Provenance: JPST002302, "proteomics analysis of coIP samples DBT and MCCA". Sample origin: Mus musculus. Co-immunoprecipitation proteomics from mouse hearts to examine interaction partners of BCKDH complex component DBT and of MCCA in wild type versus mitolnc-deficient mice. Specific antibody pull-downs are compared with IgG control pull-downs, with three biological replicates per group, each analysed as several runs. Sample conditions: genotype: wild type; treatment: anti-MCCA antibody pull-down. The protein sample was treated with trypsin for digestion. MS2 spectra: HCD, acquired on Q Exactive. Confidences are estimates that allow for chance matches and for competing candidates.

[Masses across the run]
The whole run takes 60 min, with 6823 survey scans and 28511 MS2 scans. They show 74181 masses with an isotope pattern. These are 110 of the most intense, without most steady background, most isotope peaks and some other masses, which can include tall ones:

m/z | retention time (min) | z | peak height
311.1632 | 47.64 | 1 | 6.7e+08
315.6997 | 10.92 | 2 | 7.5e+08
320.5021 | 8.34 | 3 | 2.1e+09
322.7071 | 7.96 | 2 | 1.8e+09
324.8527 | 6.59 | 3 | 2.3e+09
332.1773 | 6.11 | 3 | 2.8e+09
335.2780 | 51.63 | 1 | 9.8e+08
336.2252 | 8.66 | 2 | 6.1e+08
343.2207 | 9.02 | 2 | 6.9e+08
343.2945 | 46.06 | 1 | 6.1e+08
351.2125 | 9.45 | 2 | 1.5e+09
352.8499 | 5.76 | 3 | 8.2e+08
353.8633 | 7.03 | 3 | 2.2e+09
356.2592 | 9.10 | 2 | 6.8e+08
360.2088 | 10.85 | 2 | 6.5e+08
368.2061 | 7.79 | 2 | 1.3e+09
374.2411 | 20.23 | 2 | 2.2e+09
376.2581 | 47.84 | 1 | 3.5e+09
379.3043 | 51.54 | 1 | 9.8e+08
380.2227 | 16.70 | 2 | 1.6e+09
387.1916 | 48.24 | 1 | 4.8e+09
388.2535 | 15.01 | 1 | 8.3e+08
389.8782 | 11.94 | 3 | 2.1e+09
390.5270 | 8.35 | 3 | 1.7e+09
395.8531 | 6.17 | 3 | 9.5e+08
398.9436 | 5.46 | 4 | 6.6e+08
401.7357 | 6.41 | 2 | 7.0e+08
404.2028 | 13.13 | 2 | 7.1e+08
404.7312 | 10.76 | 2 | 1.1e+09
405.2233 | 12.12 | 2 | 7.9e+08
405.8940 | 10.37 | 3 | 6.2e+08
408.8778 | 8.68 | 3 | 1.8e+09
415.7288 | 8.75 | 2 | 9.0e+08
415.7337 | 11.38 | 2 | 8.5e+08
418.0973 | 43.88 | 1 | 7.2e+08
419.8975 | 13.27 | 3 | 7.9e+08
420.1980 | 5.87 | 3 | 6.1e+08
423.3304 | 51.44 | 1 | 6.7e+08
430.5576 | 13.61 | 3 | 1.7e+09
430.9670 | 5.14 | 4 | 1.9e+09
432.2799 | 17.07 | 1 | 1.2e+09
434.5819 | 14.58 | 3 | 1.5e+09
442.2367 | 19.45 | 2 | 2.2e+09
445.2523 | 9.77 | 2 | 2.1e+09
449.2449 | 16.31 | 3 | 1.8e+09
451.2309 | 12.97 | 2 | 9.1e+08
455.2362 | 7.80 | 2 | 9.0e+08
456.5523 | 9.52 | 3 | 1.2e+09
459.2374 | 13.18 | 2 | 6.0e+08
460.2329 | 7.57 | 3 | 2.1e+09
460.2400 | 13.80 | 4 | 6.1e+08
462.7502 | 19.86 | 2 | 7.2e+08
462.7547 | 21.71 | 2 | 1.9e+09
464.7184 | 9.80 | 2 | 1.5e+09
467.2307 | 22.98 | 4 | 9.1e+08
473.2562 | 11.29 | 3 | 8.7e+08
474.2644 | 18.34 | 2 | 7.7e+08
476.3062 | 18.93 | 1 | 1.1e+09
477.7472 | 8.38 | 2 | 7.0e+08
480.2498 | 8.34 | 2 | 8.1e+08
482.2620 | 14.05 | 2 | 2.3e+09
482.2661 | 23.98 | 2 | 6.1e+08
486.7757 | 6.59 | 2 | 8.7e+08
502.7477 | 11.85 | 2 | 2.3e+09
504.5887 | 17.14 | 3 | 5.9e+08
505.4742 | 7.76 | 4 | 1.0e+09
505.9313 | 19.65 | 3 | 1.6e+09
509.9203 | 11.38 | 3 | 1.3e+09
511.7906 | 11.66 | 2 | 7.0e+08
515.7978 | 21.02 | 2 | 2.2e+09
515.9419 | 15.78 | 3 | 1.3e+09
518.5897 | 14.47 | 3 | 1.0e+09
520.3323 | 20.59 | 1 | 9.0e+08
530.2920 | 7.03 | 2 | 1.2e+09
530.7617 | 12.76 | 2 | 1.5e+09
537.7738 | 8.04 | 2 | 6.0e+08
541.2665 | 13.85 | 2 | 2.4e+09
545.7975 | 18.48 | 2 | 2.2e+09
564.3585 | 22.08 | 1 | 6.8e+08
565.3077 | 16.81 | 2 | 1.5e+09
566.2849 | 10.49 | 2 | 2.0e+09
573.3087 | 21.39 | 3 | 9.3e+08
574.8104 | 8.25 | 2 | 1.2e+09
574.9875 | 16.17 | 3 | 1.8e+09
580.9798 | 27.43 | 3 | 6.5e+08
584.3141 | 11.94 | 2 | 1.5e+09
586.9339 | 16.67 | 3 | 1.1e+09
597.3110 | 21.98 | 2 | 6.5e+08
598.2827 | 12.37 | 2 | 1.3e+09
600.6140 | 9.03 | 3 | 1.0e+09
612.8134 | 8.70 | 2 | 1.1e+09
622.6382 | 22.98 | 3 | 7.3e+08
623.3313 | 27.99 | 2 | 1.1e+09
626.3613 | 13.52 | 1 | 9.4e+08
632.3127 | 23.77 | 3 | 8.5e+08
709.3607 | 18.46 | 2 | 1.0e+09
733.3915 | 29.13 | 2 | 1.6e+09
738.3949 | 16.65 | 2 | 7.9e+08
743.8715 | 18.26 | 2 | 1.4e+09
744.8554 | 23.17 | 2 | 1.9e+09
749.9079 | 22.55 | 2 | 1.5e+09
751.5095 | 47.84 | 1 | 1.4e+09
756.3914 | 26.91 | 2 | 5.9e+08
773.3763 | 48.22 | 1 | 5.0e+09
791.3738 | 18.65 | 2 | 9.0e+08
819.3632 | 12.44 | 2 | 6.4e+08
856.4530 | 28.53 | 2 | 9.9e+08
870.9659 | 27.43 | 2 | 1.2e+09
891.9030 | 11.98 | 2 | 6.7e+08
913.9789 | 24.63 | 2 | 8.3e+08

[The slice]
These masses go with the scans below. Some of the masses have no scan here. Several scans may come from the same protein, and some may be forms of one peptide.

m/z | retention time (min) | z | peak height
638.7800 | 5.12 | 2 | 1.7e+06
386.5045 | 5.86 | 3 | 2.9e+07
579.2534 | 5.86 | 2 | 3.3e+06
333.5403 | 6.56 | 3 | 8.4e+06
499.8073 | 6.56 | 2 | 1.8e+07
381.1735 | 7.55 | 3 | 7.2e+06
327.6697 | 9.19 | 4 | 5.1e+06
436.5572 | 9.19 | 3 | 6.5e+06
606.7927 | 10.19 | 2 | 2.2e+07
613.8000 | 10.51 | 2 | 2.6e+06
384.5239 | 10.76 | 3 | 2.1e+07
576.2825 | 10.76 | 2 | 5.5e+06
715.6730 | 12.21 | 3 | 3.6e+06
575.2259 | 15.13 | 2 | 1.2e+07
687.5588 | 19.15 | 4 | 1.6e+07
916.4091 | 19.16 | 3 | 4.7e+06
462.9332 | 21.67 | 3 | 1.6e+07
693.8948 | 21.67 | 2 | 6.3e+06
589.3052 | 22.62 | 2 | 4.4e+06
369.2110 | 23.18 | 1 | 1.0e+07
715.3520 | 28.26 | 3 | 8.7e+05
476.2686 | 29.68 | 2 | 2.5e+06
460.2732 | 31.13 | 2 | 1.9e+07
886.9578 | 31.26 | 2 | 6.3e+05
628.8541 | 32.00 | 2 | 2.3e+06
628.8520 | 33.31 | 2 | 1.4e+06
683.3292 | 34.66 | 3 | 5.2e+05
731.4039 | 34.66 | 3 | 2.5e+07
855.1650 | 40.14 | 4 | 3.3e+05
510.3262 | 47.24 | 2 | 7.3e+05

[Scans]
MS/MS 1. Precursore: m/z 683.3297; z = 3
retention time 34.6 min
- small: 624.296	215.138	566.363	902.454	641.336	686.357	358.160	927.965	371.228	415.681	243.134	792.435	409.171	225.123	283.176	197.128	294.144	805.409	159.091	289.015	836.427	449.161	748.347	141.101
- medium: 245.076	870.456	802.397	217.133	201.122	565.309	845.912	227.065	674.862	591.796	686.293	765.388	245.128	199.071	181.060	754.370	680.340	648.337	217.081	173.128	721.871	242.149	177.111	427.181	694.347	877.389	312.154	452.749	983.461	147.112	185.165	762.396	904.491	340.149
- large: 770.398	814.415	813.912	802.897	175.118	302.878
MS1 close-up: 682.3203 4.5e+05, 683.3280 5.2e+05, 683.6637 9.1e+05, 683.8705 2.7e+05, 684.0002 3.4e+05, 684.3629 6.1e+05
Marked peaks: no assignments
Sequences that fit: none found

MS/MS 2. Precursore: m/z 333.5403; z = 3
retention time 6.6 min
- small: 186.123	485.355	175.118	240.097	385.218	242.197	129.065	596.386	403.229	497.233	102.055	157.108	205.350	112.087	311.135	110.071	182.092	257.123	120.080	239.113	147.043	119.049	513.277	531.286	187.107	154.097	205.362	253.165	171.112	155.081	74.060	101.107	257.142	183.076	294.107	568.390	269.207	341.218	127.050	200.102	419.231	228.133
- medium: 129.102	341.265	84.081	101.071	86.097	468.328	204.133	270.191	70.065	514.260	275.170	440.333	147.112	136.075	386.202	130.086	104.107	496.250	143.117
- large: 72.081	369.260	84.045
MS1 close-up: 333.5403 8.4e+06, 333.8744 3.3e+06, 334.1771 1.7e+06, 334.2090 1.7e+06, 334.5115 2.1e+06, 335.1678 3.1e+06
Marked peaks:
imm V 72.081
b3 369.260
imm Q-17 84.045
y1-18 129.102
a3 341.265
imm K-17 84.081
imm Q 101.071
imm L/I 86.097
b4 468.328
y2 204.133
b2 270.191
y5-17 514.260
y3 275.170
a4 440.333
y1 147.112
y4-17 386.202
y1-17 130.086
y2-18 186.123
y4-18 385.218
a2 242.197
int. AG 129.065
b5 596.386
y4 403.229
imm R-17 112.087
int. QQ 257.123
y5 531.286
y2-17 187.107
b2-17 253.165
y1(2+) 74.060
imm K 101.107
a5 568.390
int. QA 200.102
int. VQ 228.133
Sequences that fit:
  RLVVQQAGK | 0.99
Protein: Obscurin (Obscn, A2AAJ9)

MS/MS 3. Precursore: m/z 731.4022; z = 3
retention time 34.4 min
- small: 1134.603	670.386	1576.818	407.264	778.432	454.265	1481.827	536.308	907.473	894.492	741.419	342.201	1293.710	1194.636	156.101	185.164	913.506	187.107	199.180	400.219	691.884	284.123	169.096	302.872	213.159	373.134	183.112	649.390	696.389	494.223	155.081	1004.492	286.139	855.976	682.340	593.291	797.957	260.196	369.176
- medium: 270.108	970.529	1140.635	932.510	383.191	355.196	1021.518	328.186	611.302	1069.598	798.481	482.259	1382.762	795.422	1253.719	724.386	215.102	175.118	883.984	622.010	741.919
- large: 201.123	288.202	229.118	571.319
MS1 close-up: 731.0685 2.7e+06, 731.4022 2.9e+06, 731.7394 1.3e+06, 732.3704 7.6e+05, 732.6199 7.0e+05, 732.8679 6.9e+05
Marked peaks: no assignments
Sequences that fit: no confident match
Seems to contain ions of: DIVPGDIVEIAVGDKVPADIR, charge 3, m/z 731.07; its peaks: y1 175.118, b2 229.118, y2 288.202, b3 328.186, b5 482.259, y5 571.319, y6 670.386, y7 798.481, y8 913.506, y9 970.529, y10 1069.598, y11 1140.635, y12 1253.719, y13 1382.762, y14 1481.827

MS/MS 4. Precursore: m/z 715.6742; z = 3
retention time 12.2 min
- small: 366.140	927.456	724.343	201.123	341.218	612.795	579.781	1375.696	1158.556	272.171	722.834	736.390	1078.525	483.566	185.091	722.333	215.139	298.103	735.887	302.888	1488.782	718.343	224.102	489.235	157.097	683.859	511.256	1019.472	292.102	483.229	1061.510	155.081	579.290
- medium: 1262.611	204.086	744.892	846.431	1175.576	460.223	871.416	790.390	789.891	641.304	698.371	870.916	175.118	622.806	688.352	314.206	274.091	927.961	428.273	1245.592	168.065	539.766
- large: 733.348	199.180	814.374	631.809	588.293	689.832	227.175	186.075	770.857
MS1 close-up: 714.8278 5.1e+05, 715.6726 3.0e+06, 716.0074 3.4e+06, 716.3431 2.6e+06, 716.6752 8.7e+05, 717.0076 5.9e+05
Marked peaks:
a2 199.180
y11(2+) 631.809
y10(2+) 588.293
b2 227.175
oxonium HexNAc-H2O 186.075
y11 1262.611
oxonium HexNAc 204.086
Y0(2+) 744.892
Y1(2+) 846.431
y10 1175.576
y1 175.118
y11-18(2+) 622.806
y12(2+) 688.352
b3 314.206
oxonium NeuAc-H2O 274.091
y3 428.273
y11-17 1245.592
oxonium HexNAc-2H2O 168.065
y9(2+) 539.766
oxonium HexHexNAc 366.140
int. LS 201.123
y10-17(2+) 579.781
y12 1375.696
y10-17 1158.556
y2 272.171
y9 1078.525
int. SP 185.091
Y0 1488.782
int. SP-28 157.097
y8(2+) 511.256
oxonium NeuAc 292.102
b10 1061.510
int. PG 155.081
y10-18(2+) 579.290
Sequences that fit:
  ILSPGYEATERPR with O-linked sugar of composition HexNAc1Hex1NeuAc1 (+656.228 Da); the site is not settled | 0.90
Protein: Nidogen-1 (Nid1, P10493)

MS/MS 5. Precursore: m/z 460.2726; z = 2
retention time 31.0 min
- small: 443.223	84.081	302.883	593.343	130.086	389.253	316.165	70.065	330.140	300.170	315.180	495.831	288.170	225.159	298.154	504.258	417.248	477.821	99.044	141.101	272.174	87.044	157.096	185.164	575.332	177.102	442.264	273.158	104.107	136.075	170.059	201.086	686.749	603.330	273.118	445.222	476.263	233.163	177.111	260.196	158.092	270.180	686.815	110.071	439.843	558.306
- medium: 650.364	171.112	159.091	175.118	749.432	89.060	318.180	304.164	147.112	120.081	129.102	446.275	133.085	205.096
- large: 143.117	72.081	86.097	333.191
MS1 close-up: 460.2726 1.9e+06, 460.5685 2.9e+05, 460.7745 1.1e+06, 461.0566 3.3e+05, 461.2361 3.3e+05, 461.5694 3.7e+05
Marked peaks:
a2 143.117
imm V 72.081
imm L/I 86.097
y2 333.191
y5 650.364
b2 171.112
imm W 159.091
y6 749.432
int. GFL 318.180
int. VGF 304.164
y1 147.112
imm F 120.081
y1-18 129.102
y3 446.275
int. GF 205.096
imm K-17 84.081
y4 593.343
y1-17 130.086
y2-17 316.165
int. LW 300.170
y2-18 315.180
int. GFLW 504.258
int. LVGF 417.248
int. LW-28 272.174
int. VG 157.096
y4-18 575.332
int. GF-28 177.102
b3 270.180
Sequences that fit:
  GLVGFLWK | 0.99
Protein: Nidogen-1 (Nid1, P10493)

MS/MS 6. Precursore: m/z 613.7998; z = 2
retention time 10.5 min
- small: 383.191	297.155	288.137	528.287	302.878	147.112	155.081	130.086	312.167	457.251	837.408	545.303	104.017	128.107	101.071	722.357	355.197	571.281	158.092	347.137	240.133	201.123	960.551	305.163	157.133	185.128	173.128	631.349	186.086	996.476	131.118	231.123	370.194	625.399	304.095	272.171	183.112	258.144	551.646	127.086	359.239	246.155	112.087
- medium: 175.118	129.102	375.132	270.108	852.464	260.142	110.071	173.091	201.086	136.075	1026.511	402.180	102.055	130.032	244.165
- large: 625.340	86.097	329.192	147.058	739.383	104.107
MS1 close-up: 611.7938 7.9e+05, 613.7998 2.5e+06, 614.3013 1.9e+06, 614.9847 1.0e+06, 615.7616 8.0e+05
Marked peaks:
y6 625.340
imm L/I 86.097
y3 329.192
y7 739.383
y1 175.118
b3 375.132
y8 852.464
int. C[+71.0371]L-28 260.142
a2 173.091
b2 201.086
y9 1026.511
int. C[+71.0371]LN 402.180
imm E 102.055
int. PAQ 297.155
int. C[+71.0371]L 288.137
y5 528.287
int. PG 155.081
y3-17 312.167
y4 457.251
imm Q 101.071
y7-17 722.357
y1-17 158.092
a3 347.137
y7(2+) 370.194
int. EC[+71.0371] 304.095
int. PG-28 127.086
imm R-17 112.087
Sequences that fit:
  AEC[+71.0371]LNPAQPGR | 0.90
Protein: Nidogen-1 (Nid1, P10493)

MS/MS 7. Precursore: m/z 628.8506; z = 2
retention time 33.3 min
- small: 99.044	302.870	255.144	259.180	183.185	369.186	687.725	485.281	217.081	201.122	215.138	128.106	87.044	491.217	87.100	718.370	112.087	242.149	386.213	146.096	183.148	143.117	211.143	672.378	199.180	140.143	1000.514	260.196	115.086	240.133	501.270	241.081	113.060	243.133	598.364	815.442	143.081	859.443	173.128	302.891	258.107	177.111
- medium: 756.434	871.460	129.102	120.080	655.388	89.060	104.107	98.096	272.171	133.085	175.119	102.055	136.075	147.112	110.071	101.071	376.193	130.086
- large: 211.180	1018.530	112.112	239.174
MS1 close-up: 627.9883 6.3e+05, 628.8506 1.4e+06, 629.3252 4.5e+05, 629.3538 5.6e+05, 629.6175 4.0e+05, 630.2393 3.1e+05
Marked peaks:
a2 211.180
y9 1018.530
b2 239.174
y7 756.434
y8 871.460
imm F 120.080
y6 655.388
a1 98.096
y2 272.171
y1 175.119
y2-17 255.144
y3-17 369.186
y4 485.281
int. DT 217.081
imm R-17 112.087
y3 386.213
y9-18 1000.514
b4 501.270
y5 598.364
Sequences that fit:
  [+26.0157]-VLFDTGLVNPR | 0.70
Protein: Nidogen-1 (Nid1, P10493), if the peptide is right

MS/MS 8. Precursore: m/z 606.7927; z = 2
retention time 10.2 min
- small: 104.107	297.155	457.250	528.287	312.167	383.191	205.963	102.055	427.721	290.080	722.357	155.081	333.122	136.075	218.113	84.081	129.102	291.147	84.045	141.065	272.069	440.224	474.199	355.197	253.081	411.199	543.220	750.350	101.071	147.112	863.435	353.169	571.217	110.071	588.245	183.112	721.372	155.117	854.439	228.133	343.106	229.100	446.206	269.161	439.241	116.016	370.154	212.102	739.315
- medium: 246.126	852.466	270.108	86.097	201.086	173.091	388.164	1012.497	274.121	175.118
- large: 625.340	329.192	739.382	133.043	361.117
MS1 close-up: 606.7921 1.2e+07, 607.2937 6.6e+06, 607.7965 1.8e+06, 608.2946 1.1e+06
Against scan 6, the neutral mass is about 14.01 Da lighter. Recurring here: scan 6's b2, y1, y3, y4, y5, y6, y7 and y8. Shifted by that mass: scan 6's b3 to 361.117, y9 to 1012.497.
Marked peaks:
y6 625.340
y3 329.192
y7 739.382
imm C(cam) 133.043
b3 361.117
int. C[+57.0215]L-28 246.126
y8 852.466
imm L/I 86.097
b2 201.086
a2 173.091
int. C[+57.0215]LN 388.164
y9 1012.497
int. C[+57.0215]L 274.121
y1 175.118
int. PAQ 297.155
y4 457.250
y5 528.287
y3-17 312.167
imm E 102.055
int. EC[+57.0215] 290.080
y7-17 722.357
int. PG 155.081
a3 333.122
imm E-18 84.045
int. EC[+57.0215]-18 272.069
y4-17 440.224
b4 474.199
int. NPAQ 411.199
imm Q 101.071
b5-17 571.217
b5 588.245
int. LN 228.133
b3-18 343.106
a4 446.206
y4-18 439.241
int. NP 212.102
Sequences that fit:
  AEC[+57.0215]LNPAQPGR | 0.99
Protein: Nidogen-1 (Nid1, P10493)

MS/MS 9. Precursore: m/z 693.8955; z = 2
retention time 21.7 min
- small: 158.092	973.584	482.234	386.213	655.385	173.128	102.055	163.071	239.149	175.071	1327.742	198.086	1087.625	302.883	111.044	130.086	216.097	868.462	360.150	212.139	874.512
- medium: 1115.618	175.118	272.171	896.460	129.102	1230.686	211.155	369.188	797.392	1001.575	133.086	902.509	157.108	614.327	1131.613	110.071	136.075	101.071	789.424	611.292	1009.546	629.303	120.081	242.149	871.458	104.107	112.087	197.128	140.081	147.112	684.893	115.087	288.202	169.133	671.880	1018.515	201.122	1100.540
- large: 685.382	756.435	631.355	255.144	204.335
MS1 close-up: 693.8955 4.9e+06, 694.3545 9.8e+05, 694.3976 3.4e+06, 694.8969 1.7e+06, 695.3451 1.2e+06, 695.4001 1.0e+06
Marked peaks:
parent-17(2+) 685.382
y7 756.435
b5 631.355
y2-17 255.144
b10 1115.618
y1 175.118
y2 272.171
y11 1230.686
y3-17 369.188
b9 1001.575
b8 902.509
y1-18 157.108
b5-17 614.327
y10 1131.613
b7 789.424
imm F 120.081
y8 871.458
imm R-17 112.087
parent-18(2+) 684.893
y1-17 158.092
a9 973.584
y3 386.213
y6 655.385
b2-17 239.149
a10 1087.625
a8 874.512
Sequences that fit:
  RVLFDTGLVNPR | 0.99
Protein: Nidogen-1 (Nid1, P10493)

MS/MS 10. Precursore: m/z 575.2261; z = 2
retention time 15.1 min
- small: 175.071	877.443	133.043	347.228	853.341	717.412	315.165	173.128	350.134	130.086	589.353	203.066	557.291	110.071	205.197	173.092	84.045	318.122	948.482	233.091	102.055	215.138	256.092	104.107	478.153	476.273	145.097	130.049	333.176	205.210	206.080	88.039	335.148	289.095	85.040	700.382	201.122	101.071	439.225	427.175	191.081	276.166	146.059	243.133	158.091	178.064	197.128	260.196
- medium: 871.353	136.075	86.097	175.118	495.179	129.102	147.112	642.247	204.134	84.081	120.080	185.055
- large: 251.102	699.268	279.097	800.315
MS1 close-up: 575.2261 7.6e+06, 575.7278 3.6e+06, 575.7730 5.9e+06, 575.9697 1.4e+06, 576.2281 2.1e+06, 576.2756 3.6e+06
Marked peaks:
a2 251.102
y5 699.268
b2 279.097
y6 800.315
y7 871.353
imm Y 136.075
y1 175.118
y3 495.179
y4 642.247
imm F 120.080
imm C(cam) 133.043
y7-18 853.341
b3 350.134
int. AT 173.092
y2-17 318.122
y3-17 478.153
int. AT-28 145.097
a1 88.039
y2 335.148
y7-18(2+) 427.175
y1-17 158.091
Sequences that fit:
  DYATGFC[+57.0215]C[+57.0215]R | 0.99
Protein: Nidogen-1 (Nid1, P10493)
Likely also present: DSAC[+57.0215]QLESLK, charge 2, m/z 575.77; its peaks: y1 147.112, b2 203.066, y2 260.196, y3 347.228, y4 476.273, y5 589.353, y6 717.412, y7 877.443, y8 948.482

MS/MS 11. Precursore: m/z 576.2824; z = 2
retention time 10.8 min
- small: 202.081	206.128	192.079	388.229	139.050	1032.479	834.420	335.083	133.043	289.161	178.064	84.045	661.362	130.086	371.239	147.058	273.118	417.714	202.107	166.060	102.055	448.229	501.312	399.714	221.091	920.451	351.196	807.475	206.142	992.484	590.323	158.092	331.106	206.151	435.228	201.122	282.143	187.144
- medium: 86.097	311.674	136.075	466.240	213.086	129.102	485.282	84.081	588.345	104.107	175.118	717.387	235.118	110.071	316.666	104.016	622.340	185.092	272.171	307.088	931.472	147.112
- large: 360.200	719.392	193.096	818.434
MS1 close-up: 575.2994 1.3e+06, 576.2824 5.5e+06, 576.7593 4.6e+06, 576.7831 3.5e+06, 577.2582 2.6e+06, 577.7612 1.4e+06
Marked peaks:
y6(2+) 360.200
y6 719.392
a2 193.096
y5(2+) 311.674
imm Y 136.075
y8(2+) 466.240
int. PD 213.086
y4 485.282
y1 175.118
int. PH 235.118
imm H 110.071
y5 622.340
int. PD-28 185.092
y2 272.171
y8 931.472
y7 834.420
y3 371.239
y7(2+) 417.714
int. PHNV 448.229
b2 221.091
y1-17 158.092
Sequences that fit:
  GYPDPHNVPR | 0.99
Protein: Nidogen-1 (Nid1, P10493)

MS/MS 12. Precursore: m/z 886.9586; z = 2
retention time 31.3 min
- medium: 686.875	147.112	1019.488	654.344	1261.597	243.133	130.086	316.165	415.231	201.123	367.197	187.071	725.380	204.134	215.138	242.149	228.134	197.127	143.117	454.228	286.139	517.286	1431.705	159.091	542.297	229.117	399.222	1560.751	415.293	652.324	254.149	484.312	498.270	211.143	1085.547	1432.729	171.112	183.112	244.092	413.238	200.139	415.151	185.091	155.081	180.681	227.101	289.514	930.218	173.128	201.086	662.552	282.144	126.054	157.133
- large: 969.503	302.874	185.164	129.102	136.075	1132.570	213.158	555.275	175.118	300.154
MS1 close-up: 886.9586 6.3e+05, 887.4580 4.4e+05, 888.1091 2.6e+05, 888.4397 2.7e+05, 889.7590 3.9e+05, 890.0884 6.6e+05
Marked peaks:
y9 969.503
a2 185.164
y1-18 129.102
imm Y 136.075
y10 1132.570
b2 213.158
y5 555.275
int. LEG 300.154
y1 147.112
y6 654.344
y11 1261.597
int. LE 243.133
y1-17 130.086
int. PFA 316.165
int. PFAV 415.231
int. VT 201.123
y3 367.197
int. EG 187.071
y7 725.380
y2 204.134
int. LE-28 215.138
int. GL-28 143.117
y4 454.228
y13 1431.705
b4 399.222
y14 1560.751
int. GL 171.112
int. VT-18 183.112
int. LEGL 413.238
int. VT-28 173.128
int. LEG-18 282.144
Sequences that fit:
  VLEGLQ[+0.9840]YPFAVTSYGK | 0.99
Protein: Nidogen-1 (Nid1, P10493)

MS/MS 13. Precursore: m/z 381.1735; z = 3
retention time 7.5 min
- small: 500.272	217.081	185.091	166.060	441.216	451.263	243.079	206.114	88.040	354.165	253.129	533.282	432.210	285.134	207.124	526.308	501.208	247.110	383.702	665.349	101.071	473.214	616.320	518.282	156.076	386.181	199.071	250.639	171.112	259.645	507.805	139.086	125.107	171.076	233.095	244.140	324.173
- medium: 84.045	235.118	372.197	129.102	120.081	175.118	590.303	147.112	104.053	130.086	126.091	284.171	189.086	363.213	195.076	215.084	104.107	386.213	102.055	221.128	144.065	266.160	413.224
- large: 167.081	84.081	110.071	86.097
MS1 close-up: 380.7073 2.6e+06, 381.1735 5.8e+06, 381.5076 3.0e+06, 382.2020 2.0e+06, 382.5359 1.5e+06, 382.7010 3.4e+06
Marked peaks:
imm K-17 84.081
imm H 110.071
imm E-18 84.045
y1-18 129.102
imm F 120.081
y1 147.112
imm M 104.053
y1-17 130.086
y2 284.171
y3-18 363.213
a1 102.055
y2-18 266.160
y4-18 500.272
y7(2+) 441.216
b2-18 243.079
imm D 88.040
y7-18(2+) 432.210
int. DTFH 501.208
y6(2+) 383.702
y5 665.349
y4 518.282
int. TFH 386.181
y4(2+) 259.645
a2 233.095
Sequences that fit:
  EMDTFHPHK | 0.99
Protein: Nidogen-1 (Nid1, P10493)

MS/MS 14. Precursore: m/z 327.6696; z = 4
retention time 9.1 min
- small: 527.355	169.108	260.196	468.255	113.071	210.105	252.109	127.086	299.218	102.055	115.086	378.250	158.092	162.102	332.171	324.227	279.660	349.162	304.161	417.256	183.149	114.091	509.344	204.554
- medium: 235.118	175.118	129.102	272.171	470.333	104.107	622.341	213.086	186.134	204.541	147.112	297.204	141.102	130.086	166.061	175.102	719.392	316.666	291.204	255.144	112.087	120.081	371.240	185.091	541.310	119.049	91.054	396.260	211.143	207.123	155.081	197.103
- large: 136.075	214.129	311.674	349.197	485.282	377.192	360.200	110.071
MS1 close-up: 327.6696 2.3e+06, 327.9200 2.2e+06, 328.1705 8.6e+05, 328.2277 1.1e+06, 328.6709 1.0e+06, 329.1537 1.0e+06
Compared with scan 11, this peptide measures about 156.10 Da heavier. Recurring here: that scan's y1, y2, y3, y4, y5, y5(2+), y6 and y6(2+). Moved by the same mass: scan 11's b2 to 377.192 (b3 here).
Marked peaks:
imm Y 136.075
b2 214.129
y5(2+) 311.674
a3 349.197
y4 485.282
b3 377.192
y6(2+) 360.200
imm H 110.071
int. PH 235.118
y1 175.118
y2 272.171
y5 622.341
int. PD 213.086
a2 186.134
y6 719.392
y2-17 255.144
imm R-17 112.087
y3 371.240
int. PD-28 185.091
int. PH-28 207.123
b2-17 197.103
y4-17 468.255
int. HN 252.109
y1-17 158.092
int. PHN 349.162
Sequences that fit:
  RGYPDPHNVPR | 0.99
Protein: Nidogen-1 (Nid1, P10493)

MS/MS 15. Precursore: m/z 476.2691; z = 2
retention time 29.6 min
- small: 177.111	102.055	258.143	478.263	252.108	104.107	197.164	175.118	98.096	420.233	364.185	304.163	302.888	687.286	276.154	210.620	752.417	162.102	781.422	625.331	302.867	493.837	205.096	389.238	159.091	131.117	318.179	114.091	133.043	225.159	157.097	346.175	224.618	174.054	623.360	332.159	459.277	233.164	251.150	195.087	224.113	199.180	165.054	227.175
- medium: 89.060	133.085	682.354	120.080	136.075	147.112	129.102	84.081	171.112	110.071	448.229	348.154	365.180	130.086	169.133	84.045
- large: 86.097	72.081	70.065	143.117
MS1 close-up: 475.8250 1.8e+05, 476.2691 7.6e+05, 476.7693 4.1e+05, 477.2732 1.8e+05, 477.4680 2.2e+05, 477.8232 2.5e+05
Relative to scan 5, this peptide measures about 31.99 Da heavier. The peaks in common include scan 5's b2 and y1. Shifted by that mass: that scan's y2 to 365.180, y3 to 478.263, y4 to 625.331, y5 to 682.354, y6 to 781.422.
Marked peaks:
imm L/I 86.097
imm V 72.081
a2 143.117
y5 682.354
imm F 120.080
y1 147.112
y1-18 129.102
imm K-17 84.081
b2 171.112
y2-17 348.154
y2 365.180
y1-17 130.086
y3 478.263
int. VGF 304.163
y6 781.422
y4 625.331
int. GF 205.096
imm W 159.091
int. GFL 318.179
int. VG 157.097
int. LW[+31.9898] 332.159
Sequences that fit:
  GLVGFLW[+31.9898]K | 0.90
Protein: Nidogen-1 (Nid1, P10493)

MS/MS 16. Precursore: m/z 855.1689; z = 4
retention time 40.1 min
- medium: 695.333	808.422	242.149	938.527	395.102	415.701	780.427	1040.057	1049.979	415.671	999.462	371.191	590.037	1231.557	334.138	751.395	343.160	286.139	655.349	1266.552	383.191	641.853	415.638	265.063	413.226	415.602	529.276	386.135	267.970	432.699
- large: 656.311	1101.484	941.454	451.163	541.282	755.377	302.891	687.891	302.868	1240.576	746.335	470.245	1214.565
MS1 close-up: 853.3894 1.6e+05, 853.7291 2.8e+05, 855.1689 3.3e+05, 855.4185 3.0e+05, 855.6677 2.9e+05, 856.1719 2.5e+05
Marked peaks:
y6 656.311
y9 1101.484
y8 941.454
y5 541.282
y7 755.377
y22(2+) 1240.576
y4 470.245
y10 1214.565
b8-17 808.422
int. QL 242.149
b9 938.527
y22-18(2+) 1231.557
int. FDA 334.138
b7-17 751.395
int. DNL 343.160
int. N[+0.9840]GL 286.139
int. GLPN[+0.9840] 383.191
y3 413.226
Sequences that fit:
  ILAQDNLGLPN[+0.9840]GLTFDAFSSQLC[+57.0215]WVDAGTHR | 0.60
  ILAQDNLGLPNGLTFDAFSSQ[+0.9840]LC[+57.0215]WVDAGTHR | 0.20
Protein: Nidogen-1 (Nid1, P10493), if the peptide is right

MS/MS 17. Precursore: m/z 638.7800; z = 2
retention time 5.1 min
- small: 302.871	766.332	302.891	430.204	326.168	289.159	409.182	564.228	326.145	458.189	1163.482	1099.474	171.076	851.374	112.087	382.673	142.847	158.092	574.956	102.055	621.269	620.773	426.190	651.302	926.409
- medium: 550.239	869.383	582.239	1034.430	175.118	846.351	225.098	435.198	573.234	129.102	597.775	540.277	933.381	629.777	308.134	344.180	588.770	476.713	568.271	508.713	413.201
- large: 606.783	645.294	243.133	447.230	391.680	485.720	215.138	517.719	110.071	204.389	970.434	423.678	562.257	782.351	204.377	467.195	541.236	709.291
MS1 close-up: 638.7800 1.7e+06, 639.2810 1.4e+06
Marked peaks:
parent-64(2+) 606.783
y6-64 645.294
b2 243.133
y4 447.230
y7-64(2+) 391.680
y9-64(2+) 485.720
a2 215.138
y9(2+) 517.719
imm H 110.071
y9-64 970.434
y7(2+) 423.678
y5 562.257
y7-64 782.351
y8(2+) 467.195
y6 709.291
y10-64(2+) 550.239
y8-64 869.383
y10(2+) 582.239
y9 1034.430
y1 175.118
y7 846.351
int. SH 225.098
y8-64(2+) 435.198
y10-18(2+) 573.234
a5 540.277
y8 933.381
parent-18(2+) 629.777
int. TSH-18 308.134
b3 344.180
b5 568.271
y9-18(2+) 508.713
b4-18 413.201
b7-64 766.332
y4-17 430.204
b3-18 326.168
y2 289.159
int. TSH 326.145
y8-18(2+) 458.189
y10-64 1099.474
imm R-17 112.087
y1-17 158.092
imm E 102.055
Sequences that fit:
  IETSHM[+15.9949]DGTNR | 0.99
Protein: Nidogen-1 (Nid1, P10493)

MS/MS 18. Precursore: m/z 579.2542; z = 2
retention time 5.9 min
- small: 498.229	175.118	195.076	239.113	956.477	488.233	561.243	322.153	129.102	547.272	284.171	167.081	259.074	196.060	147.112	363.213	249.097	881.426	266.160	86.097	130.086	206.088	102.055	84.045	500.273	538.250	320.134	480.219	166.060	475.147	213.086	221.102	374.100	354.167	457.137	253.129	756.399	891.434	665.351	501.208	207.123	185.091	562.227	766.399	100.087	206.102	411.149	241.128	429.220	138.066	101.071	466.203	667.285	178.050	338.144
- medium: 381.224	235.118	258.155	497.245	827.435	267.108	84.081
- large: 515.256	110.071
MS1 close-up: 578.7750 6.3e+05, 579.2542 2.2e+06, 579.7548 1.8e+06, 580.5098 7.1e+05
Against scan 13, this peptide measures about 16.00 Da heavier. Recurring here: scan 13's y1, y2 and y5.
Marked peaks:
imm H 110.071
y3 381.224
imm K-17 84.081
y1-18 129.102
y2 284.171
b2-18 259.074
y1 147.112
y3-18 363.213
y7 881.426
y2-18 266.160
y1-17 130.086
a1 102.055
imm E-18 84.045
y4-18 500.273
b4-18 475.147
b2-64 213.086
b3-18 374.100
y5 665.351
int. DTFH 501.208
y6 766.399
Sequences that fit:
  EM[+15.9949]DTFHPHK | 0.99
Protein: Nidogen-1 (Nid1, P10493)

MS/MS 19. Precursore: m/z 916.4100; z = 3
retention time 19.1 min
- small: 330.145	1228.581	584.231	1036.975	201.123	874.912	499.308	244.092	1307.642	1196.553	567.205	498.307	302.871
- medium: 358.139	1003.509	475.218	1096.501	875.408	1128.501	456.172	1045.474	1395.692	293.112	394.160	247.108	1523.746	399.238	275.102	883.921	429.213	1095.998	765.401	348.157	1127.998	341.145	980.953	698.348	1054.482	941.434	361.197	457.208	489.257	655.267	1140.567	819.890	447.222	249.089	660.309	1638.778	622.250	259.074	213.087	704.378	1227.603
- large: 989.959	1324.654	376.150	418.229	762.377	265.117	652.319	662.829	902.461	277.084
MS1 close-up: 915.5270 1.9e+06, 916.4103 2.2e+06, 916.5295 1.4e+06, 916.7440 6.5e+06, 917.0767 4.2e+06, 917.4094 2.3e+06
Marked peaks:
y17(2+) 989.959
y10 1324.654
b3-18 376.150
y13(2+) 762.377
a2 265.117
y4 652.319
y10(2+) 662.829
y6 902.461
int. M[+15.9949]E 277.084
y7 1003.509
b4-18 475.218
y19-64(2+) 13C 1096.501
y15-17(2+) 875.408
y19(2+) 13C 1128.501
int. PDQD 456.172
y18-18(2+) 1045.474
y11 1395.692
b2 293.112
b3 394.160
y13 1523.746
b2-18 275.102
y15(2+) 883.921
y19-64(2+) 1095.998
y5 765.401
int. TVM[+15.9949] 348.157
y19(2+) 1127.998
int. PDQ 341.145
y17-18(2+) 980.953
y11(2+) 698.348
y18(2+) 1054.482
y16(2+) 941.434
y2 361.197
y3 489.257
y8 1140.567
y14(2+) 819.890
int. M[+15.9949]E-28 249.089
y14 1638.778
b5-18 622.250
int. M[+15.9949]E-18 259.074
int. PD 213.087
y9 1227.603
int. TVM[+15.9949]-18 330.145
int. PDQDGA 584.231
int. TV 201.123
y15-18(2+) 874.912
int. DQ 244.092
Sequences that fit:
  EYTVM[+15.9949]EPDQDGAAPSHTHIYQWR | 0.99
Protein: Nidogen-1 (Nid1, P10493)

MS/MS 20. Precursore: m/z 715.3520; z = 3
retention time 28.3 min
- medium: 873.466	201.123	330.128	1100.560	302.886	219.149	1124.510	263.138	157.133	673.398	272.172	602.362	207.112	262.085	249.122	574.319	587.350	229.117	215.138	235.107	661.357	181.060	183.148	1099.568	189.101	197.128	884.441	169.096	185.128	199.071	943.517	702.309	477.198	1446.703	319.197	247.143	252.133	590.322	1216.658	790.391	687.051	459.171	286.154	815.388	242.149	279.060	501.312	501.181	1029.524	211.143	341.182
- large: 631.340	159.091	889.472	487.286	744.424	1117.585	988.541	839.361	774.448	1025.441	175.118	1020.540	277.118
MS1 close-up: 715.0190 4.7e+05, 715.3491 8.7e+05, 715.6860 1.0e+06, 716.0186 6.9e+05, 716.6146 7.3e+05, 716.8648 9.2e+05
Marked peaks:
y7 631.340
imm W 159.091
y5 487.286
y8 744.424
b9 839.361
b10 1025.441
y10 1020.540
y9 873.466
y2-17 201.123
b11 1124.510
y6 574.319
y3 319.197
int. PATA 341.182
Sequences that fit:
  SSN[+0.9840]AGHQGVWVFEIGSPATAK | 0.50
  SSNAGHQ[+0.9840]GVWVFEIGSPATAK | 0.35
Protein: Nidogen-1 (Nid1, P10493)

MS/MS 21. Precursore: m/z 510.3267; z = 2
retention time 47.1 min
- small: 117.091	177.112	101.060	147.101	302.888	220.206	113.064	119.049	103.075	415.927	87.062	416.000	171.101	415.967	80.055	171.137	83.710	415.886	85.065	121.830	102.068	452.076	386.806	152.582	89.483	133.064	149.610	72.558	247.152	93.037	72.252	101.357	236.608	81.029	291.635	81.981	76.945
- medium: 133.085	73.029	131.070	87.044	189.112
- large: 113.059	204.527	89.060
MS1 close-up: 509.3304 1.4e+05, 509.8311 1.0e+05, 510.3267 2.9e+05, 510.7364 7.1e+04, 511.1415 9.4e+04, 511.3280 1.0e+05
Marked peaks: no assignments
Sequences that fit: no confident match

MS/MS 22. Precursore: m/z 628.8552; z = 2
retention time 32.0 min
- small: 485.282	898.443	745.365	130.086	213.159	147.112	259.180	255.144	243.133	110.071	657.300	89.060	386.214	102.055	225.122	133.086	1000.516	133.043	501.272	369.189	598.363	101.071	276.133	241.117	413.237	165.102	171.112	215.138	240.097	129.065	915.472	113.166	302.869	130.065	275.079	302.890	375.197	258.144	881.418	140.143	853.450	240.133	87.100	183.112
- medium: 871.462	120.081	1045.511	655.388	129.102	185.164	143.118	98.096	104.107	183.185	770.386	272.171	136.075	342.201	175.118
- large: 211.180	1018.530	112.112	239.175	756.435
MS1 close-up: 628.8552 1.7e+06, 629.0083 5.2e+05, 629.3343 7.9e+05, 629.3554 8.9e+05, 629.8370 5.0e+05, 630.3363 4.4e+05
Compared with scan 9, this peptide measures about 130.08 Da lighter. Recurring here: scan 9's y1, y2, y3, y6, y7 and y8. Moved by the same mass: that scan's b5 to 501.272 (b4 here).
Marked peaks:
a2 211.180
y9 1018.530
b2 239.175
y7 756.435
y8 871.462
imm F 120.081
y6 655.388
int. LV-28 185.164
int. GL-28 143.118
a1 98.096
y2 272.171
y1 175.118
y4 485.282
int. LV 213.159
y2-17 255.144
y3 386.214
y9-18 1000.516
b4 501.272
y3-17 369.189
y5 598.363
int. GL 171.112
y8-18 853.450
Sequences that fit:
  [+26.0157]-VLFDTGLVNPR | 0.75
Protein: Nidogen-1 (Nid1, P10493), if the peptide is right

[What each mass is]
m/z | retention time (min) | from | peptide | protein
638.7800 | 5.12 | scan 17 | IETSHM[+15.9949]DGTNR | Nid1
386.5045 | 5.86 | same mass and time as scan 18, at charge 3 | EM[+15.9949]DTFHPHK | Nid1
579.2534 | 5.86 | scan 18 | EM[+15.9949]DTFHPHK | Nid1
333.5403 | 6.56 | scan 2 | RLVVQQAGK | Obscn
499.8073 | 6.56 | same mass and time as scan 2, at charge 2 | RLVVQQAGK | Obscn
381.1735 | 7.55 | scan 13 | EMDTFHPHK | Nid1
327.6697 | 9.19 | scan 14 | RGYPDPHNVPR | Nid1
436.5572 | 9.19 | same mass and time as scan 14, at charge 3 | RGYPDPHNVPR | Nid1
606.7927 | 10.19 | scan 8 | AEC[+57.0215]LNPAQPGR | Nid1
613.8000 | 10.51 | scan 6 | AEC[+71.0371]LNPAQPGR | Nid1
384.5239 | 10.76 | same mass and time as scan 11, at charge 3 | GYPDPHNVPR | Nid1
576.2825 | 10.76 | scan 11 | GYPDPHNVPR | Nid1
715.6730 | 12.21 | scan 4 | ILSPGYEATERPR with O-linked sugar of composition HexNAc1Hex1NeuAc1 (+656.228 Da) (unlocalised) | Nid1
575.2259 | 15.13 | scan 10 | DYATGFC[+57.0215]C[+57.0215]R | Nid1
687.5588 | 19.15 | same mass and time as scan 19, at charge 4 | EYTVM[+15.9949]EPDQDGAAPSHTHIYQWR | Nid1
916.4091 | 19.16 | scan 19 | EYTVM[+15.9949]EPDQDGAAPSHTHIYQWR | Nid1
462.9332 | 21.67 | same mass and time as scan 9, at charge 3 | RVLFDTGLVNPR | Nid1
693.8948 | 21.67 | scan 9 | RVLFDTGLVNPR | Nid1
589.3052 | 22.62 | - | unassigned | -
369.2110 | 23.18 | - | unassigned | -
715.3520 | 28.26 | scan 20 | SSN[+0.9840]AGHQGVWVFEIGSPATAK (site uncertain) | Nid1
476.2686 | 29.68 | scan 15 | GLVGFLW[+31.9898]K | Nid1
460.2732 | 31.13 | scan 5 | GLVGFLWK | Nid1
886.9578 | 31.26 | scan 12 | VLEGLQ[+0.9840]YPFAVTSYGK | Nid1
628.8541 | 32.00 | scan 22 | [+26.0157]-VLFDTGLVNPR (uncertain) | Nid1, if the peptide is right
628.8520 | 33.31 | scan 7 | [+26.0157]-VLFDTGLVNPR (uncertain) | Nid1, if the peptide is right
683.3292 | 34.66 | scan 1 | unassigned | -
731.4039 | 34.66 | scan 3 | unassigned | -
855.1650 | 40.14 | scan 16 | ILAQDNLGLPN[+0.9840]GLTFDAFSSQLC[+57.0215]WVDAGTHR (uncertain) | Nid1, if the peptide is right
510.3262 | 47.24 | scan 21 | unassigned | -

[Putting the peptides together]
- Scans 4, 5, 6, 8, 9, 10, 11, 12, 13, 14, 15, 17, 18, 19 and 20: 12 peptides of Nidogen-1 (Nid1, P10493). These scans cover residues 224-231, 252-272, 318-341, 403-411, 586-608, 1054-1065, 1088-1098, 1131-1141, 1144-1159 and 1181-1189 of its 1245 residues. Scans 7, 16 and 22 may belong here too.